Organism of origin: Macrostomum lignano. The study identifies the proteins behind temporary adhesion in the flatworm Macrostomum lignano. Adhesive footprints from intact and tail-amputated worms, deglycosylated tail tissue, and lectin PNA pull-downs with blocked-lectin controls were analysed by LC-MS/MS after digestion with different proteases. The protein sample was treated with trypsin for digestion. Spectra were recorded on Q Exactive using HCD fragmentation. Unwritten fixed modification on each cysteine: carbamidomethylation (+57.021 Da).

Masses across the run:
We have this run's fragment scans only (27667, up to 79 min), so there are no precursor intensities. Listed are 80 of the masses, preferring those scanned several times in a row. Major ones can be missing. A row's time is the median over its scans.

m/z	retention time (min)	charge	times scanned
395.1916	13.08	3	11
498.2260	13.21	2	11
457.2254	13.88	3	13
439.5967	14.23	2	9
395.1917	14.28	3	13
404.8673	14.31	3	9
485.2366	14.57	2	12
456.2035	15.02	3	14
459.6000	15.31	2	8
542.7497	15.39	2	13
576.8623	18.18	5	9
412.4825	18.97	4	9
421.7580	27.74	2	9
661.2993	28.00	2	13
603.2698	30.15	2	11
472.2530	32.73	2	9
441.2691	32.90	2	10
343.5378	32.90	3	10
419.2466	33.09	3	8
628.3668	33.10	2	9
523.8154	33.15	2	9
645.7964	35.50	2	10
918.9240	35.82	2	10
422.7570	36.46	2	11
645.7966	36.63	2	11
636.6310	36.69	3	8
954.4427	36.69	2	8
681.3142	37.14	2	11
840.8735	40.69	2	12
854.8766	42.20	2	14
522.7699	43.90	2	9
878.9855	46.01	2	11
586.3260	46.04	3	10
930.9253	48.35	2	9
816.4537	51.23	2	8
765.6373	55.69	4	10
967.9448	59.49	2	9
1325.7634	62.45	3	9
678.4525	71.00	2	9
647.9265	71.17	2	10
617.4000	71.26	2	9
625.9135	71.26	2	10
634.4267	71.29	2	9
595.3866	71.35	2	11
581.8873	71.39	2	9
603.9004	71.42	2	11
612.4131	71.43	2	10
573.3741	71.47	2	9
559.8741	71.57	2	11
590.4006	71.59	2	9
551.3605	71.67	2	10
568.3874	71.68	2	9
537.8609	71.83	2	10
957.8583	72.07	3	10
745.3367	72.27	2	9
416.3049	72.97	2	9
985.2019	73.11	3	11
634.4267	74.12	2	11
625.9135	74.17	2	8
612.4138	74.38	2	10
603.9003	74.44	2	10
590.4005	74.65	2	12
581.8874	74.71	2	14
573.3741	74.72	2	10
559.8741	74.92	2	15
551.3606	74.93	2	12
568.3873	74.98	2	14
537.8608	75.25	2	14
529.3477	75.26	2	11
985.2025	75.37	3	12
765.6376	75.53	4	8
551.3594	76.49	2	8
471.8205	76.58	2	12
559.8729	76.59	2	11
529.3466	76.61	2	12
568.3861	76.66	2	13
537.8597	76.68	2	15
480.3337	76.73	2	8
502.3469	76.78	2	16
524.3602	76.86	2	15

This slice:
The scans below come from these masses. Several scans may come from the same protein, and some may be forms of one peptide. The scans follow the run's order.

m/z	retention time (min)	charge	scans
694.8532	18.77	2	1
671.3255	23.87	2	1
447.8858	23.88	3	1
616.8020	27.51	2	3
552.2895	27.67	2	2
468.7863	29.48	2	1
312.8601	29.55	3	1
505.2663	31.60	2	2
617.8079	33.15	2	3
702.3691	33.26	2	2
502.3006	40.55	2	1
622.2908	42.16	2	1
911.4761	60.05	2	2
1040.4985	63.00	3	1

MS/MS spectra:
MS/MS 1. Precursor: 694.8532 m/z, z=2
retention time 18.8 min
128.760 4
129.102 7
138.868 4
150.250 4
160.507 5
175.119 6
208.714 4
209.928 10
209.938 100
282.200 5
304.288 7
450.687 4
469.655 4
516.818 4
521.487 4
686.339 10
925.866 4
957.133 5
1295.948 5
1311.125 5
Interpretation: none found

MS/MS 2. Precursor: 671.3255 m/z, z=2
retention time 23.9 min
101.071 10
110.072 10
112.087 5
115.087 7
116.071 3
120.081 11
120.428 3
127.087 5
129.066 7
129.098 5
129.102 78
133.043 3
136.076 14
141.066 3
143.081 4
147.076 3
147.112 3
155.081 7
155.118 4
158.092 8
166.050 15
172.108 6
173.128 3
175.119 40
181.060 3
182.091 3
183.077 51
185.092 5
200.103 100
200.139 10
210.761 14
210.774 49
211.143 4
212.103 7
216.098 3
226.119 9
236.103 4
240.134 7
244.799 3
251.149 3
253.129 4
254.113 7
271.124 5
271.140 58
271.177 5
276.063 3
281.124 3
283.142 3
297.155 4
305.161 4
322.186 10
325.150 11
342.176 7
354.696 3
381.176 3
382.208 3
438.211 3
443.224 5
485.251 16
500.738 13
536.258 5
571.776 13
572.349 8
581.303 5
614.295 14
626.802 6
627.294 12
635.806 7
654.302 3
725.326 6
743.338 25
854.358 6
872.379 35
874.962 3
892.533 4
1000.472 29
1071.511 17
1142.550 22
Interpretation: AQAAKEEEYFR
Chance of being right: 99%
Close rivals: none in contention
Explained peaks: 101.071 -> Imm-Q; 112.087 -> Imm-R-NH3; 115.087 -> internal-AA-CO; 120.081 -> Imm-F; 136.076 -> Imm-Y; 143.081 -> internal-AA; 158.092 -> y1-NH3; 172.108 -> a2; 175.119 -> y1; 182.091 -> b2-H2O; 183.077 -> b2-NH3; 200.103 -> b2; 200.139 -> internal-AK; 253.129 -> b3-H2O; 254.113 -> b3-NH3; 271.140 -> b3; 271.177 -> internal-AAK; 305.161 -> y2-NH3; 322.186 -> y2; 325.150 -> b4-NH3; 342.176 -> b4; 485.251 -> y3; 500.738 -> y7^2; 536.258 -> y8^2; 571.776 -> y9^2; 581.303 -> b6-H2O; 614.295 -> y4; 626.802 -> y10-H2O^2; 627.294 -> y10-NH3^2; 635.806 -> y10^2; 725.326 -> y5-H2O; 743.338 -> y5; 854.358 -> y6-H2O; 872.379 -> y6; 1000.472 -> y7; 1071.511 -> y8; 1142.550 -> y9

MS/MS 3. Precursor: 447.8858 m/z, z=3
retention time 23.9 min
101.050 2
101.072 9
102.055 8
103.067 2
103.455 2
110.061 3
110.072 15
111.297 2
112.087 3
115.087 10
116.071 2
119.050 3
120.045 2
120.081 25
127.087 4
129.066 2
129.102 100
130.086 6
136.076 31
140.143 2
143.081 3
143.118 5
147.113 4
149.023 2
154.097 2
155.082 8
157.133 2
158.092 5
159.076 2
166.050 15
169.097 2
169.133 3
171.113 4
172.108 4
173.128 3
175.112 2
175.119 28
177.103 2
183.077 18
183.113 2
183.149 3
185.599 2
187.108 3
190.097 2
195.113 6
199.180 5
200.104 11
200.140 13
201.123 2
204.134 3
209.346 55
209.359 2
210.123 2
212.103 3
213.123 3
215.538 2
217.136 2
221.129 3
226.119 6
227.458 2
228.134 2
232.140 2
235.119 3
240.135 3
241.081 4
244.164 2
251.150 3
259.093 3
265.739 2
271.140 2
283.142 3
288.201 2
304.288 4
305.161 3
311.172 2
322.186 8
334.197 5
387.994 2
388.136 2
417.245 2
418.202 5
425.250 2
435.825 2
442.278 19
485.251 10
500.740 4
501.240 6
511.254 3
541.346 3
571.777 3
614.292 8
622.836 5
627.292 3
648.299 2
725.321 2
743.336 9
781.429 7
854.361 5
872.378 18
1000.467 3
The same neutral mass as scan 2, in a different charge state and at about the same time. Recurring here: scan 2's y2, y3, y4, y5, y6, y7, y7^2 and y9^2.
Interpretation: AQAAKEEEYFR
Chance of being right: 99%
Close rivals: none in contention
Explained peaks: 101.072 -> Imm-Q; 102.055 -> Imm-E; 112.087 -> Imm-R-NH3; 120.081 -> Imm-F; 136.076 -> Imm-Y; 158.092 -> y1-NH3; 172.108 -> a2; 175.119 -> y1; 183.077 -> b2-NH3; 200.104 -> b2; 271.140 -> b3; 305.161 -> y2-NH3; 322.186 -> y2; 388.136 -> internal-EEE; 485.251 -> y3; 500.740 -> y7^2; 571.777 -> y9^2; 614.292 -> y4; 627.292 -> y10-NH3^2; 725.321 -> y5-H2O; 743.336 -> y5; 854.361 -> y6-H2O; 872.378 -> y6; 1000.467 -> y7

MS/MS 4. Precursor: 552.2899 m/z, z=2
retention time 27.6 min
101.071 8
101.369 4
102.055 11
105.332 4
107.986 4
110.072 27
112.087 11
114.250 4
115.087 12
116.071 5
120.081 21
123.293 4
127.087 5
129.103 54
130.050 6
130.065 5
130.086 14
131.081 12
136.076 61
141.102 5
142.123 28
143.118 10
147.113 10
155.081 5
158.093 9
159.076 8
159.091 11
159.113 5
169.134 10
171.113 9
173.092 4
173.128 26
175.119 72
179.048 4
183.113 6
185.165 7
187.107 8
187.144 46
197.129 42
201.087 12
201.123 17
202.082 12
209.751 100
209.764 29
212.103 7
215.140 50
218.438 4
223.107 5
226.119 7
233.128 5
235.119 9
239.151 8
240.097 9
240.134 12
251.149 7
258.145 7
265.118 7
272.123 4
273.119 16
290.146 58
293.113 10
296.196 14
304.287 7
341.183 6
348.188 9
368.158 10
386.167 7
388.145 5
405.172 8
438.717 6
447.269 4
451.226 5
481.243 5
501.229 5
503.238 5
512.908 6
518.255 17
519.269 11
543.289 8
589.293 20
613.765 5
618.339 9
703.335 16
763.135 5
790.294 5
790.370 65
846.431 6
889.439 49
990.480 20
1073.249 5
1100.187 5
Interpretation: ITVSNAIDDR
Chance of being right: 99%
Close rivals: none in contention
Explained peaks: 112.087 -> Imm-R-NH3; 158.093 -> y1-NH3; 175.119 -> y1; 187.144 -> a2; 197.129 -> b2-H2O; 215.140 -> b2; 273.119 -> y2-NH3; 290.146 -> y2; 296.196 -> b3-H2O; 388.145 -> y3-NH3; 405.172 -> y3; 501.229 -> y4-NH3; 518.255 -> y4; 543.289 -> parent-H2O^2; 589.293 -> y5; 703.335 -> y6; 790.370 -> y7; 889.439 -> y8; 990.480 -> y9

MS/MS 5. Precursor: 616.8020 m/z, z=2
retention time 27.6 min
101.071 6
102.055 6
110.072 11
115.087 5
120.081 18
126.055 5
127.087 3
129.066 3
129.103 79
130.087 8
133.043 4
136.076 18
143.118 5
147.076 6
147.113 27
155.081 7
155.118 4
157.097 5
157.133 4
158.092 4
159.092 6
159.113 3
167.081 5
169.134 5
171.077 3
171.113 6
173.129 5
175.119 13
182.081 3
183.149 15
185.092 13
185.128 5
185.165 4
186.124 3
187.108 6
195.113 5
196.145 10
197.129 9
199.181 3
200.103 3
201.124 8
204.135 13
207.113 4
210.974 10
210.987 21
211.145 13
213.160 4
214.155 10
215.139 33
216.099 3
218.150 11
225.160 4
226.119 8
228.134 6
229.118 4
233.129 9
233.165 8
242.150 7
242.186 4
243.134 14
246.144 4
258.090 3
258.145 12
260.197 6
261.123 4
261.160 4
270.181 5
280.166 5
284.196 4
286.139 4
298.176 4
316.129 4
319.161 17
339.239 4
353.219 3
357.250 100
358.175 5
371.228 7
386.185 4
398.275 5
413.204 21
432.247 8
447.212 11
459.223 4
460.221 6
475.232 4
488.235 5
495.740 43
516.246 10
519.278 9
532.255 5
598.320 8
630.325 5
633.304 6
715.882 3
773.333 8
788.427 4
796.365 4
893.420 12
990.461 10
Interpretation: not identified

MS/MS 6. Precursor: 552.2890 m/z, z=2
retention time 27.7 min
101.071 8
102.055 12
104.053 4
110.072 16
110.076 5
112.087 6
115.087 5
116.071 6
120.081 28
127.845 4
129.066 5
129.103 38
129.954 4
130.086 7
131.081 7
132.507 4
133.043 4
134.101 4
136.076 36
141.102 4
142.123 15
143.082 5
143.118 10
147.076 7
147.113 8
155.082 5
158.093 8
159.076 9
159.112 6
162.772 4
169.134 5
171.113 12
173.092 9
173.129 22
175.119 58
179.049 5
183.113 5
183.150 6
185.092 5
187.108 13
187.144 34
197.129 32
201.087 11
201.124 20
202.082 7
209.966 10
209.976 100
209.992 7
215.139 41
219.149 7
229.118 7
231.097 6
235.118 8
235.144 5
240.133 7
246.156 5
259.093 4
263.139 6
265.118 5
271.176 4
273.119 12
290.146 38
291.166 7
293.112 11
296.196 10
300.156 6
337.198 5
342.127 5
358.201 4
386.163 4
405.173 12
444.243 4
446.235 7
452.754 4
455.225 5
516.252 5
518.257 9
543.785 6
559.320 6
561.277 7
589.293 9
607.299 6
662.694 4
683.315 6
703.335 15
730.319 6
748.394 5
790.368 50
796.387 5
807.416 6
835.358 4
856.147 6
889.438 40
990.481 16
Same precursor as scan 4 and at about the same time. The peaks in common include scan 4's y2, y3, y4, y5, y6, y7, y8 and y9.
Interpretation: ITVSNAIDDR
Chance of being right: 99%
Close rivals: none in contention
Explained peaks: 112.087 -> Imm-R-NH3; 158.093 -> y1-NH3; 175.119 -> y1; 187.144 -> a2; 197.129 -> b2-H2O; 215.139 -> b2; 273.119 -> y2-NH3; 290.146 -> y2; 296.196 -> b3-H2O; 300.156 -> internal-AID; 405.173 -> y3; 518.257 -> y4; 589.293 -> y5; 703.335 -> y6; 790.368 -> y7; 889.438 -> y8; 990.481 -> y9

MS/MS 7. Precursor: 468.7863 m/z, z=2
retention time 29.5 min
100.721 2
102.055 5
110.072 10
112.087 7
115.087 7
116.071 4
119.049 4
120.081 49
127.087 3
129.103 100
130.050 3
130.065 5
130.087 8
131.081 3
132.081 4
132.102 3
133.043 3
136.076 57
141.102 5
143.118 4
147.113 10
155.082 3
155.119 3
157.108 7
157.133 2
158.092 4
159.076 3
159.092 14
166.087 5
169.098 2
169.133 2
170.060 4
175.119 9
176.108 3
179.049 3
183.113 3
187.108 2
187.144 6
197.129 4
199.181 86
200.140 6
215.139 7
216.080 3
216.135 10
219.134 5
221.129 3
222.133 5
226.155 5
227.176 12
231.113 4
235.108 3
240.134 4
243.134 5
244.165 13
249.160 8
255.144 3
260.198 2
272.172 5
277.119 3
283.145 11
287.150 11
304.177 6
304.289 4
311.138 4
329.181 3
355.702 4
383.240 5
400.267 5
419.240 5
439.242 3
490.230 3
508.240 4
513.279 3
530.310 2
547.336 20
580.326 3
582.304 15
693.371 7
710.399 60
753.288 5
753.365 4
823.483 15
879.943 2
Interpretation: LLYFRPK
Chance of being right: 99%
Close rivals: none in contention
Explained peaks: 112.087 -> Imm-R-NH3; 120.081 -> Imm-F; 129.103 -> y1-H2O; 130.087 -> y1-NH3; 136.076 -> Imm-Y; 147.113 -> y1; 199.181 -> a2; 226.155 -> y2-H2O; 227.176 -> b2; 244.165 -> y2; 283.145 -> internal-YF-CO; 304.177 -> internal-FR; 311.138 -> internal-YF; 355.702 -> y5^2; 383.240 -> y3-NH3; 400.267 -> y3; 530.310 -> y4-NH3; 547.336 -> y4; 580.326 -> internal-LYFR; 693.371 -> y5-NH3; 710.399 -> y5; 823.483 -> y6

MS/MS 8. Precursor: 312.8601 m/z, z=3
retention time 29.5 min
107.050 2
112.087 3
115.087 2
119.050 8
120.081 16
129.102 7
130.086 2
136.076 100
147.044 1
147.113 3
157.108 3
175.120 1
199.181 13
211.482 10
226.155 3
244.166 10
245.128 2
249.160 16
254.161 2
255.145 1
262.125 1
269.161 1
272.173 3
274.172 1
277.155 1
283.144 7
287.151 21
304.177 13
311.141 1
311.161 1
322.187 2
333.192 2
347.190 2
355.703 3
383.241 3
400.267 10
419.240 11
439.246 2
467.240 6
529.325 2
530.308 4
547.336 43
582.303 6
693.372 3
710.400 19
The same neutral mass as scan 7, in a different charge state and at about the same time. Recurring here: scan 7's y1, y2, y3, y4, y5 and y5^2.
Interpretation: LLYFRPK
Chance of being right: 99%
Close rivals: none in contention
Explained peaks: 112.087 -> Imm-R-NH3; 120.081 -> Imm-F; 129.102 -> y1-H2O; 130.086 -> y1-NH3; 136.076 -> Imm-Y; 147.113 -> y1; 199.181 -> a2; 226.155 -> y2-H2O; 244.166 -> y2; 249.160 -> internal-LY-CO; 254.161 -> internal-RP; 274.172 -> y4^2; 277.155 -> internal-LY; 283.144 -> internal-YF-CO; 304.177 -> internal-FR; 311.141 -> internal-YF; 347.190 -> y5-NH3^2; 355.703 -> y5^2; 383.241 -> y3-NH3; 400.267 -> y3; 467.240 -> internal-YFR; 529.325 -> y4-H2O; 530.308 -> y4-NH3; 547.336 -> y4; 693.372 -> y5-NH3; 710.400 -> y5

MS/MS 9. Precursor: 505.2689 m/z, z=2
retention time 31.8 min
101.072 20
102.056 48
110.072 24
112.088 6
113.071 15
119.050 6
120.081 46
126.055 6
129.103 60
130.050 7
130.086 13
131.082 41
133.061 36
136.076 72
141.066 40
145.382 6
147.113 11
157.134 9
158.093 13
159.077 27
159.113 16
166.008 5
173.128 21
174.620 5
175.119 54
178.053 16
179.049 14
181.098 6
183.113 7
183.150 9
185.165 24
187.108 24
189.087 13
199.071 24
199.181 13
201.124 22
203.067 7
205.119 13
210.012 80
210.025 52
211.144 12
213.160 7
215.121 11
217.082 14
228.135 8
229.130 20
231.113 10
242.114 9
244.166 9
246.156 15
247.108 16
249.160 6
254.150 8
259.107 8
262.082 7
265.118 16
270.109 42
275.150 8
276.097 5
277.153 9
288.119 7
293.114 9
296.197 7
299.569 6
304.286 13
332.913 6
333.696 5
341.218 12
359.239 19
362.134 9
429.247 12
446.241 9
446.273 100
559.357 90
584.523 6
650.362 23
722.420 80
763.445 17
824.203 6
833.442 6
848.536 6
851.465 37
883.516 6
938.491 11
Interpretation: ASEYLSLAR
Chance of being right: 99%
Close rivals: none in contention
Explained peaks: 102.056 -> Imm-E; 112.088 -> Imm-R-NH3; 131.082 -> a2; 136.076 -> Imm-Y; 141.066 -> b2-H2O; 158.093 -> y1-NH3; 159.077 -> b2; 173.128 -> internal-LS-CO; 175.119 -> y1; 183.113 -> internal-LS-H2O; 189.087 -> internal-SE-CO; 199.071 -> internal-SE-H2O; 201.124 -> internal-LS; 217.082 -> internal-SE; 229.130 -> y2-NH3; 246.156 -> y2; 249.160 -> internal-YL-CO; 265.118 -> internal-EY-CO; 270.109 -> b3-H2O; 277.153 -> internal-YL; 288.119 -> b3; 293.114 -> internal-EY; 359.239 -> y3; 429.247 -> y4-NH3; 446.273 -> y4; 559.357 -> y5; 722.420 -> y6; 833.442 -> y7-H2O; 851.465 -> y7; 938.491 -> y8

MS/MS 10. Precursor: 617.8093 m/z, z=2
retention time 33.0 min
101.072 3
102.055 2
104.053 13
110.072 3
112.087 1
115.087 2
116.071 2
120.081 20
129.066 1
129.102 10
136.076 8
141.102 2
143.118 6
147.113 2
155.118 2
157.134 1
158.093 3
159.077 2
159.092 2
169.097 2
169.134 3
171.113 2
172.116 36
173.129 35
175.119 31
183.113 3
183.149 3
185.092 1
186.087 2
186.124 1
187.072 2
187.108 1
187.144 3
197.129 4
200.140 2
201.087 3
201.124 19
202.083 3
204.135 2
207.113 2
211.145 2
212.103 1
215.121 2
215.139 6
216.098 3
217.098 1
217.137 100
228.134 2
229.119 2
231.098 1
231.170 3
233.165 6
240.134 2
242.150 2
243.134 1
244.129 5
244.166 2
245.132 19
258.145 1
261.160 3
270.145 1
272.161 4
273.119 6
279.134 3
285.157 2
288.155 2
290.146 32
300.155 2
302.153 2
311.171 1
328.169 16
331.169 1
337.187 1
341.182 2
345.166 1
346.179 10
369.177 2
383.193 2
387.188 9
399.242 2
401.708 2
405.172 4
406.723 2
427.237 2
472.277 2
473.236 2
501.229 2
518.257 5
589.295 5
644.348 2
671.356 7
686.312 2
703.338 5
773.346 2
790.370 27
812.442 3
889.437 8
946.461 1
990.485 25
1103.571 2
Relative to scan 4, the neutral mass is about 131.04 Da heavier. Shared peaks include that scan's y2, y3, y4, y5, y6, y7, y8 and y9. Shifted by that mass: that scan's b2 to 346.179 (b3 here).
Interpretation: MITVSNAIDDR
Chance of being right: 99%
Close rivals: none in contention
Explained peaks: 104.053 -> Imm-M; 112.087 -> Imm-R-NH3; 158.093 -> y1-NH3; 169.097 -> internal-VS-H2O; 173.129 -> internal-TV-CO; 175.119 -> y1; 183.113 -> internal-TV-H2O; 186.087 -> internal-NA; 187.108 -> internal-VS; 187.144 -> internal-IT-CO; 197.129 -> internal-IT-H2O; 201.124 -> internal-TV; 202.083 -> internal-SN; 215.139 -> internal-IT; 217.137 -> a2; 229.119 -> internal-ID; 245.132 -> b2; 270.145 -> internal-TVS-H2O; 273.119 -> y2-NH3; 288.155 -> internal-TVS; 290.146 -> y2; 300.155 -> internal-AID; 328.169 -> b3-H2O; 346.179 -> b3; 405.172 -> y3; 427.237 -> b4-H2O; 501.229 -> y4-NH3; 518.257 -> y4; 589.295 -> y5; 686.312 -> y6-NH3; 703.338 -> y6; 773.346 -> y7-NH3; 790.370 -> y7; 812.442 -> b8-H2O; 889.437 -> y8; 990.485 -> y9; 1103.571 -> y10

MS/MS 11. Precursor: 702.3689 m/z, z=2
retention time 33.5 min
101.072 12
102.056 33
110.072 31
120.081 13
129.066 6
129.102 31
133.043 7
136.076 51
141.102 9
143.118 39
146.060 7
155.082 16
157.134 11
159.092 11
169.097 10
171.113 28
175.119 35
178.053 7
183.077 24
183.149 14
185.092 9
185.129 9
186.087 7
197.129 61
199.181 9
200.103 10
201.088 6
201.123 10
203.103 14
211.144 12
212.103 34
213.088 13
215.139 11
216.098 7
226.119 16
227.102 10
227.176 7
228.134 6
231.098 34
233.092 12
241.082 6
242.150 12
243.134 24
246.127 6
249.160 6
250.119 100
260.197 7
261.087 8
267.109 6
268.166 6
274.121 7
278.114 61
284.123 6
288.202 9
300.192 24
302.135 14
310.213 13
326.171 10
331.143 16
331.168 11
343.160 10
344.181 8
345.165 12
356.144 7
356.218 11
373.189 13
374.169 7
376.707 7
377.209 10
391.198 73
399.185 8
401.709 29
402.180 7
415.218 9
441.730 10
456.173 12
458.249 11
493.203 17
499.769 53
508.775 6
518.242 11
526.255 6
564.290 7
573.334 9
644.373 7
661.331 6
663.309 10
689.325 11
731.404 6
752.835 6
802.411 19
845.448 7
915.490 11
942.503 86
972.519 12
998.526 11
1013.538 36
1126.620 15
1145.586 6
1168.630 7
Interpretation: NYLAPNSAGVLER
Chance of being right: 99%
Close rivals: none in contention
Explained peaks: 102.056 -> Imm-E; 136.076 -> Imm-Y; 175.119 -> y1; 216.098 -> internal-SAG; 228.134 -> internal-AGV; 250.119 -> a2; 261.087 -> b2-NH3; 278.114 -> b2; 373.189 -> b3-H2O; 374.169 -> b3-NH3; 391.198 -> b3; 573.334 -> y5; 644.373 -> y6; 731.404 -> y7; 845.448 -> y8; 942.503 -> y9; 1013.538 -> y10; 1126.620 -> y11

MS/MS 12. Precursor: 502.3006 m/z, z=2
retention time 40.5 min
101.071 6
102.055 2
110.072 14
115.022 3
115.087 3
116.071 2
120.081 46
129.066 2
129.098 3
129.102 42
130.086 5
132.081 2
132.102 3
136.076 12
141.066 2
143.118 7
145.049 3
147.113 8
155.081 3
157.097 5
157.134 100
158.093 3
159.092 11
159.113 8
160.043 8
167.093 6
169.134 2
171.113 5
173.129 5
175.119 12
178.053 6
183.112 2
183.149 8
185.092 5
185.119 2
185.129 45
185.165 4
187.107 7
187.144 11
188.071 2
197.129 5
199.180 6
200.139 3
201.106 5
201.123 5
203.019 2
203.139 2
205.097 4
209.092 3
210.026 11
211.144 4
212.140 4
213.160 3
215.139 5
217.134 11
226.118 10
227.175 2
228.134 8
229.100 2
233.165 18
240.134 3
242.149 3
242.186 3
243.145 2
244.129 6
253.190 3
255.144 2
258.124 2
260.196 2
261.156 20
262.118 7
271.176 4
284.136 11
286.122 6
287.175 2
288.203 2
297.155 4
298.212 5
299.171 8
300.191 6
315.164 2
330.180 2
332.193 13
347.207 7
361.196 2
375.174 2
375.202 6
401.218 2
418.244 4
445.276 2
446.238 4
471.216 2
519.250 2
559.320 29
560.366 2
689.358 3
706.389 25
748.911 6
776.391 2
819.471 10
Interpretation: AILFGGLANK
Chance of being right: 99%
Close rivals: none in contention
Explained peaks: 120.081 -> Imm-F; 129.102 -> y1-H2O; 130.086 -> y1-NH3; 143.118 -> internal-GL-CO; 147.113 -> y1; 157.134 -> a2; 171.113 -> internal-GL; 185.129 -> b2; 199.180 -> internal-IL-CO; 205.097 -> internal-FG; 227.175 -> internal-IL; 228.134 -> internal-GGL; 242.149 -> internal-GLA; 243.145 -> y2-H2O; 244.129 -> y2-NH3; 261.156 -> y2; 262.118 -> internal-FGG; 298.212 -> b3; 299.171 -> internal-LAN; 315.164 -> y3-NH3; 332.193 -> y3; 375.202 -> internal-LFGG; 445.276 -> b4; 559.320 -> b6; 689.358 -> y7-NH3; 706.389 -> y7; 819.471 -> y8

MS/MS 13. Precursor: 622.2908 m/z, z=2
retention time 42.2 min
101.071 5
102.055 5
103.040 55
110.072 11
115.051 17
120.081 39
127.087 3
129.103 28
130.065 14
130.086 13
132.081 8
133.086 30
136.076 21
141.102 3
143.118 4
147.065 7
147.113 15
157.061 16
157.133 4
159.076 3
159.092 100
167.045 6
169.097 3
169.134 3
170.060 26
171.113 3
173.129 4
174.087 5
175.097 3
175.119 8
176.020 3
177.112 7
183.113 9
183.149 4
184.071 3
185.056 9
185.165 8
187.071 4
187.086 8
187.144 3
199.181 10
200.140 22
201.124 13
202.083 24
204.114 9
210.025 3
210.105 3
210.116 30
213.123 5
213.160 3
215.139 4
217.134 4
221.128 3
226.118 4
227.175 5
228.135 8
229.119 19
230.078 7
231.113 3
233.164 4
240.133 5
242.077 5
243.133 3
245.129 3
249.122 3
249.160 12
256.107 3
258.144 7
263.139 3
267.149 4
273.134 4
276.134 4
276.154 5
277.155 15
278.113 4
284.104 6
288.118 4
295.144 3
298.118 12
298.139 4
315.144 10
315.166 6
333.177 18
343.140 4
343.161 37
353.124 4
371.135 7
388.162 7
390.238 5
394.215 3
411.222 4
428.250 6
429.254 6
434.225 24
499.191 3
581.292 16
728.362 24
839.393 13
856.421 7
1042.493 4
Interpretation: SNWQFFTGEK
Chance of being right: 99%
Close rivals: none in contention
Explained peaks: 101.071 -> Imm-Q; 102.055 -> Imm-E; 120.081 -> Imm-F; 129.103 -> y1-H2O; 130.086 -> y1-NH3; 147.113 -> y1; 159.092 -> Imm-W; 174.087 -> a2; 184.071 -> b2-H2O; 185.056 -> b2-NH3; 202.083 -> b2; 258.144 -> y2-H2O; 276.154 -> y2; 288.118 -> internal-TGE; 315.166 -> y3-H2O; 333.177 -> y3; 371.135 -> b3-NH3; 388.162 -> b3; 434.225 -> y4; 499.191 -> b4-NH3; 581.292 -> y5; 728.362 -> y6; 839.393 -> y7-NH3; 856.421 -> y7; 1042.493 -> y8

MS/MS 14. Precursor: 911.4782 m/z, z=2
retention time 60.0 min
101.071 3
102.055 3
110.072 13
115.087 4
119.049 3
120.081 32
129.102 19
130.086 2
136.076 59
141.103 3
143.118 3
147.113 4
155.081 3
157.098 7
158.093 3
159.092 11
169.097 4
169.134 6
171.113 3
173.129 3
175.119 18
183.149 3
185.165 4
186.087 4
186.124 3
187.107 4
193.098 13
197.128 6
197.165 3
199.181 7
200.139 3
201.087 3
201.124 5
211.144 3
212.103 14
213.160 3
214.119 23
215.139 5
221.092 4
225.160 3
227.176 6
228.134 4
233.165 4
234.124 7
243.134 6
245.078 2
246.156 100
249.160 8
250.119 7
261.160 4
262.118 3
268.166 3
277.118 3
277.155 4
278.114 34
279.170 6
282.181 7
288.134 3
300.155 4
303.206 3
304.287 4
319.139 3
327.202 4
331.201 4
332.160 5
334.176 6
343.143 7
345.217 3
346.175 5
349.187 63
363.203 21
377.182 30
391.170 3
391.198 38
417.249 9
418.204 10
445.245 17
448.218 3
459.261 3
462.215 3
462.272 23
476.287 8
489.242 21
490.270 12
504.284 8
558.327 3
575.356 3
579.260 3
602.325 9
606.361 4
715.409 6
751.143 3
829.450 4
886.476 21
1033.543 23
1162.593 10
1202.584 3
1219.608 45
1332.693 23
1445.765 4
Interpretation: VGGYILGEFGNLIAGDAR
Chance of being right: 99%
Close rivals: none in contention
Explained peaks: 102.055 -> Imm-E; 120.081 -> Imm-F; 129.102 -> a2; 136.076 -> Imm-Y; 143.118 -> internal-LG-CO; 157.098 -> b2; 158.093 -> y1-NH3; 171.113 -> internal-LG; 175.119 -> y1; 186.124 -> a3; 193.098 -> internal-GY-CO; 199.181 -> internal-IL-CO; 200.139 -> internal-NL-CO; 214.119 -> b3; 221.092 -> internal-GY; 227.176 -> internal-IL; 228.134 -> internal-NL; 246.156 -> y2; 249.160 -> internal-YI-CO; 277.118 -> internal-EF; 277.155 -> internal-YI; 278.114 -> internal-GGY; 300.155 -> internal-LGE; 319.139 -> internal-FGN; 334.176 -> internal-GYI; 349.187 -> a4; 377.182 -> b4; 391.198 -> internal-GGYI; 418.204 -> y4; 462.272 -> a5; 489.242 -> y5; 490.270 -> b5; 602.325 -> y6; 715.409 -> y7; 829.450 -> y8; 886.476 -> y9; 1033.543 -> y10; 1162.593 -> y11; 1202.584 -> y12-NH3; 1219.608 -> y12; 1332.693 -> y13; 1445.765 -> y14

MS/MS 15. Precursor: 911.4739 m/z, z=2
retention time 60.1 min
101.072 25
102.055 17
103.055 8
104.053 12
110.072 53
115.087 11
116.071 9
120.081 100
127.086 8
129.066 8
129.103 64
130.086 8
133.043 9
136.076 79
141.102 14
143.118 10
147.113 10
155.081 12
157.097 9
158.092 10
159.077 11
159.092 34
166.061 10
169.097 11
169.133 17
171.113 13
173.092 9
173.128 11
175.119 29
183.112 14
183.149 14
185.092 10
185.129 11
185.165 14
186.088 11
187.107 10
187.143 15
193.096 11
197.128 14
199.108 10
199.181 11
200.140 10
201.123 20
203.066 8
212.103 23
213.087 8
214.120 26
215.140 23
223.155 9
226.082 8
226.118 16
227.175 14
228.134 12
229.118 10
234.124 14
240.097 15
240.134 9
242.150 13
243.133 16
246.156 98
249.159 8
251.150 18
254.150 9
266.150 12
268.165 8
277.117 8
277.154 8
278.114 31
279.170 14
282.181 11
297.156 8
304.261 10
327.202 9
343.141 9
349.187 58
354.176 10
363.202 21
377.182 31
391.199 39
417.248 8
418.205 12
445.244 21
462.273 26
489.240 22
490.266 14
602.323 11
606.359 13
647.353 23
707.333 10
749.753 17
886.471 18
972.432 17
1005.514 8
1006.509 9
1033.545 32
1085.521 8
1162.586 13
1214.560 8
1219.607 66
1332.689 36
Same precursor as scan 14 and at about the same time. Shared peaks include scan 14's y4, y5, y6, y9, y10, y11, y12 and y13.
Interpretation: VGGYILGEFGNLIAGDAR
Chance of being right: 99%
Close rivals: none in contention
Explained peaks: 102.055 -> Imm-E; 120.081 -> Imm-F; 129.103 -> a2; 136.076 -> Imm-Y; 157.097 -> b2; 158.092 -> y1-NH3; 175.119 -> y1; 214.120 -> b3; 242.150 -> internal-IAG; 246.156 -> y2; 278.114 -> internal-GGY; 349.187 -> a4; 377.182 -> b4; 391.199 -> internal-GGYI; 418.205 -> y4; 462.273 -> a5; 489.240 -> y5; 490.266 -> b5; 602.323 -> y6; 886.471 -> y9; 1033.545 -> y10; 1162.586 -> y11; 1219.607 -> y12; 1332.689 -> y13
Likely also present: RAGQLSDDEIEQAVTIIMNPQQFK, 3+, precursor 911.13. Ions: 147.113 -> y1; 647.353 -> y5; 972.432 -> b9; 1005.514 -> y8; 1085.521 -> b10; 1214.560 -> b11

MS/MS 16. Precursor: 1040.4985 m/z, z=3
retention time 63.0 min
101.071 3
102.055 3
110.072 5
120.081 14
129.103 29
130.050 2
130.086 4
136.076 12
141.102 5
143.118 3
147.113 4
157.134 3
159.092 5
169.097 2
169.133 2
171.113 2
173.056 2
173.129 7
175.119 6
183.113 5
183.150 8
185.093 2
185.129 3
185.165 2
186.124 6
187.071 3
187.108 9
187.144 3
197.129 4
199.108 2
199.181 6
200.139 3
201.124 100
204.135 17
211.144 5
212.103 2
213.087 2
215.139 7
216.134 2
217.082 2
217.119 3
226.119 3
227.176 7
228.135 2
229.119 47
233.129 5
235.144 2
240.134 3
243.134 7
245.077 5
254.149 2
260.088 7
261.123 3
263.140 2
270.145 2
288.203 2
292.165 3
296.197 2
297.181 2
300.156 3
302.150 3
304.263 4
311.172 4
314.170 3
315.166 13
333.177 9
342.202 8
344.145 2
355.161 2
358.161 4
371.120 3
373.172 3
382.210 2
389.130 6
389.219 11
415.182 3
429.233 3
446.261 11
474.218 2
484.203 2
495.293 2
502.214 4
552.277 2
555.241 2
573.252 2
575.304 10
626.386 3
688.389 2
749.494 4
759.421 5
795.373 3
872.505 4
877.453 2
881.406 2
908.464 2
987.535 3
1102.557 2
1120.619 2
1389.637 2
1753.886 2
Interpretation: DLISGDELASDSYPYKYVDDIAIEIEGK as its M+1 isotope
Chance of being right: 90%
Close rivals: none in contention
Explained peaks: 102.055 -> Imm-E; 129.103 -> y1-H2O; 130.086 -> y1-NH3; 136.076 -> Imm-Y; 147.113 -> y1; 157.134 -> internal-LA-CO; 173.056 -> internal-GD; 185.129 -> internal-LA; 186.124 -> y2-H2O; 187.071 -> internal-EG; 187.108 -> y2-NH3; 199.181 -> internal-LI-CO; 201.124 -> a2; 204.135 -> y2; 215.139 -> internal-EL-CO; 217.082 -> internal-DE-CO; 227.176 -> internal-LI; 229.119 -> b2; 233.129 -> internal-YP-CO; 235.144 -> internal-YV-CO; 243.134 -> internal-EL; 245.077 -> internal-DE; 260.088 -> internal-SGD; 261.123 -> internal-YP; 263.140 -> internal-YV; 292.165 -> internal-YK; 300.156 -> internal-DIA; 314.170 -> internal-ELA; 315.166 -> y3-H2O; 333.177 -> y3; 342.202 -> b3; 344.145 -> internal-DDI; 358.161 -> internal-DEL; 373.172 -> internal-ISGD; 389.130 -> internal-SGDE; 389.219 -> internal-PYK; 415.182 -> internal-GDEL; 429.233 -> b4; 446.261 -> y4; 575.304 -> y5; 688.389 -> y6; 759.421 -> y7; 872.505 -> y8; 987.535 -> y9; 1102.557 -> y10

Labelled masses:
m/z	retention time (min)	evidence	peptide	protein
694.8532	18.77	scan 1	unassigned	-
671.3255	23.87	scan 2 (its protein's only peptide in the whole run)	AQAAKEEEYFR	ATP synthase F1 subunit epsilon (A0A267H432) (rests on one peptide)
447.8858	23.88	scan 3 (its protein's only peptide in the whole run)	AQAAKEEEYFR	ATP synthase F1 subunit epsilon (A0A267H432) (rests on one peptide)
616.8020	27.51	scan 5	unassigned	-
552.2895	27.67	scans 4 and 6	ITVSNAIDDR	Translationally-controlled tumor protein homolog (A0A1I8J4X7)
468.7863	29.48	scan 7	LLYFRPK	Caspase-3-like (A0A1I8H9H3)
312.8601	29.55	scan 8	LLYFRPK	Caspase-3-like (A0A1I8H9H3)
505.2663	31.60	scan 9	ASEYLSLAR	Alpha_adaptinC2 domain-containing protein (A0A1I8HUH3)
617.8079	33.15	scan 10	MITVSNAIDDR	Translationally-controlled tumor protein homolog (A0A1I8J4X7)
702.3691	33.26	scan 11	NYLAPNSAGVLER	Fibronectin type-III domain-containing protein (A0A267EGR8)
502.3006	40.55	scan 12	AILFGGLANK	Fibronectin type-III domain-containing protein (A0A267EGR8)
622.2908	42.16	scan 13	SNWQFFTGEK	Translationally-controlled tumor protein homolog (A0A1I8J4X7)
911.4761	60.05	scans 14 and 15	VGGYILGEFGNLIAGDAR	Alpha_adaptinC2 domain-containing protein (A0A1I8HUH3)
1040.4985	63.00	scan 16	DLISGDELASDSYPYKYVDDIAIEIEGK as its M+1 isotope	Translationally-controlled tumor protein homolog (A0A1I8J4X7)

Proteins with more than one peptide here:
- Scans 4, 6, 10, 13 and 16: 4 peptides of Translationally-controlled tumor protein homolog (A0A1I8J4X7). These scans cover residues 6-44 and 128-137 of its 204 residues.
- Scans 9, 14 and 15: 2 peptides of Alpha_adaptinC2 domain-containing protein (A0A1I8HUH3). These scans cover residues 1882-1899 and 1963-1971 of its 2372 residues.
- Scans 11 and 12: 2 peptides of Fibronectin type-III domain-containing protein (BOX15_Mlig022760g1, A0A267EGR8). These scans cover residues 141-150 and 740-752 of its 945 residues.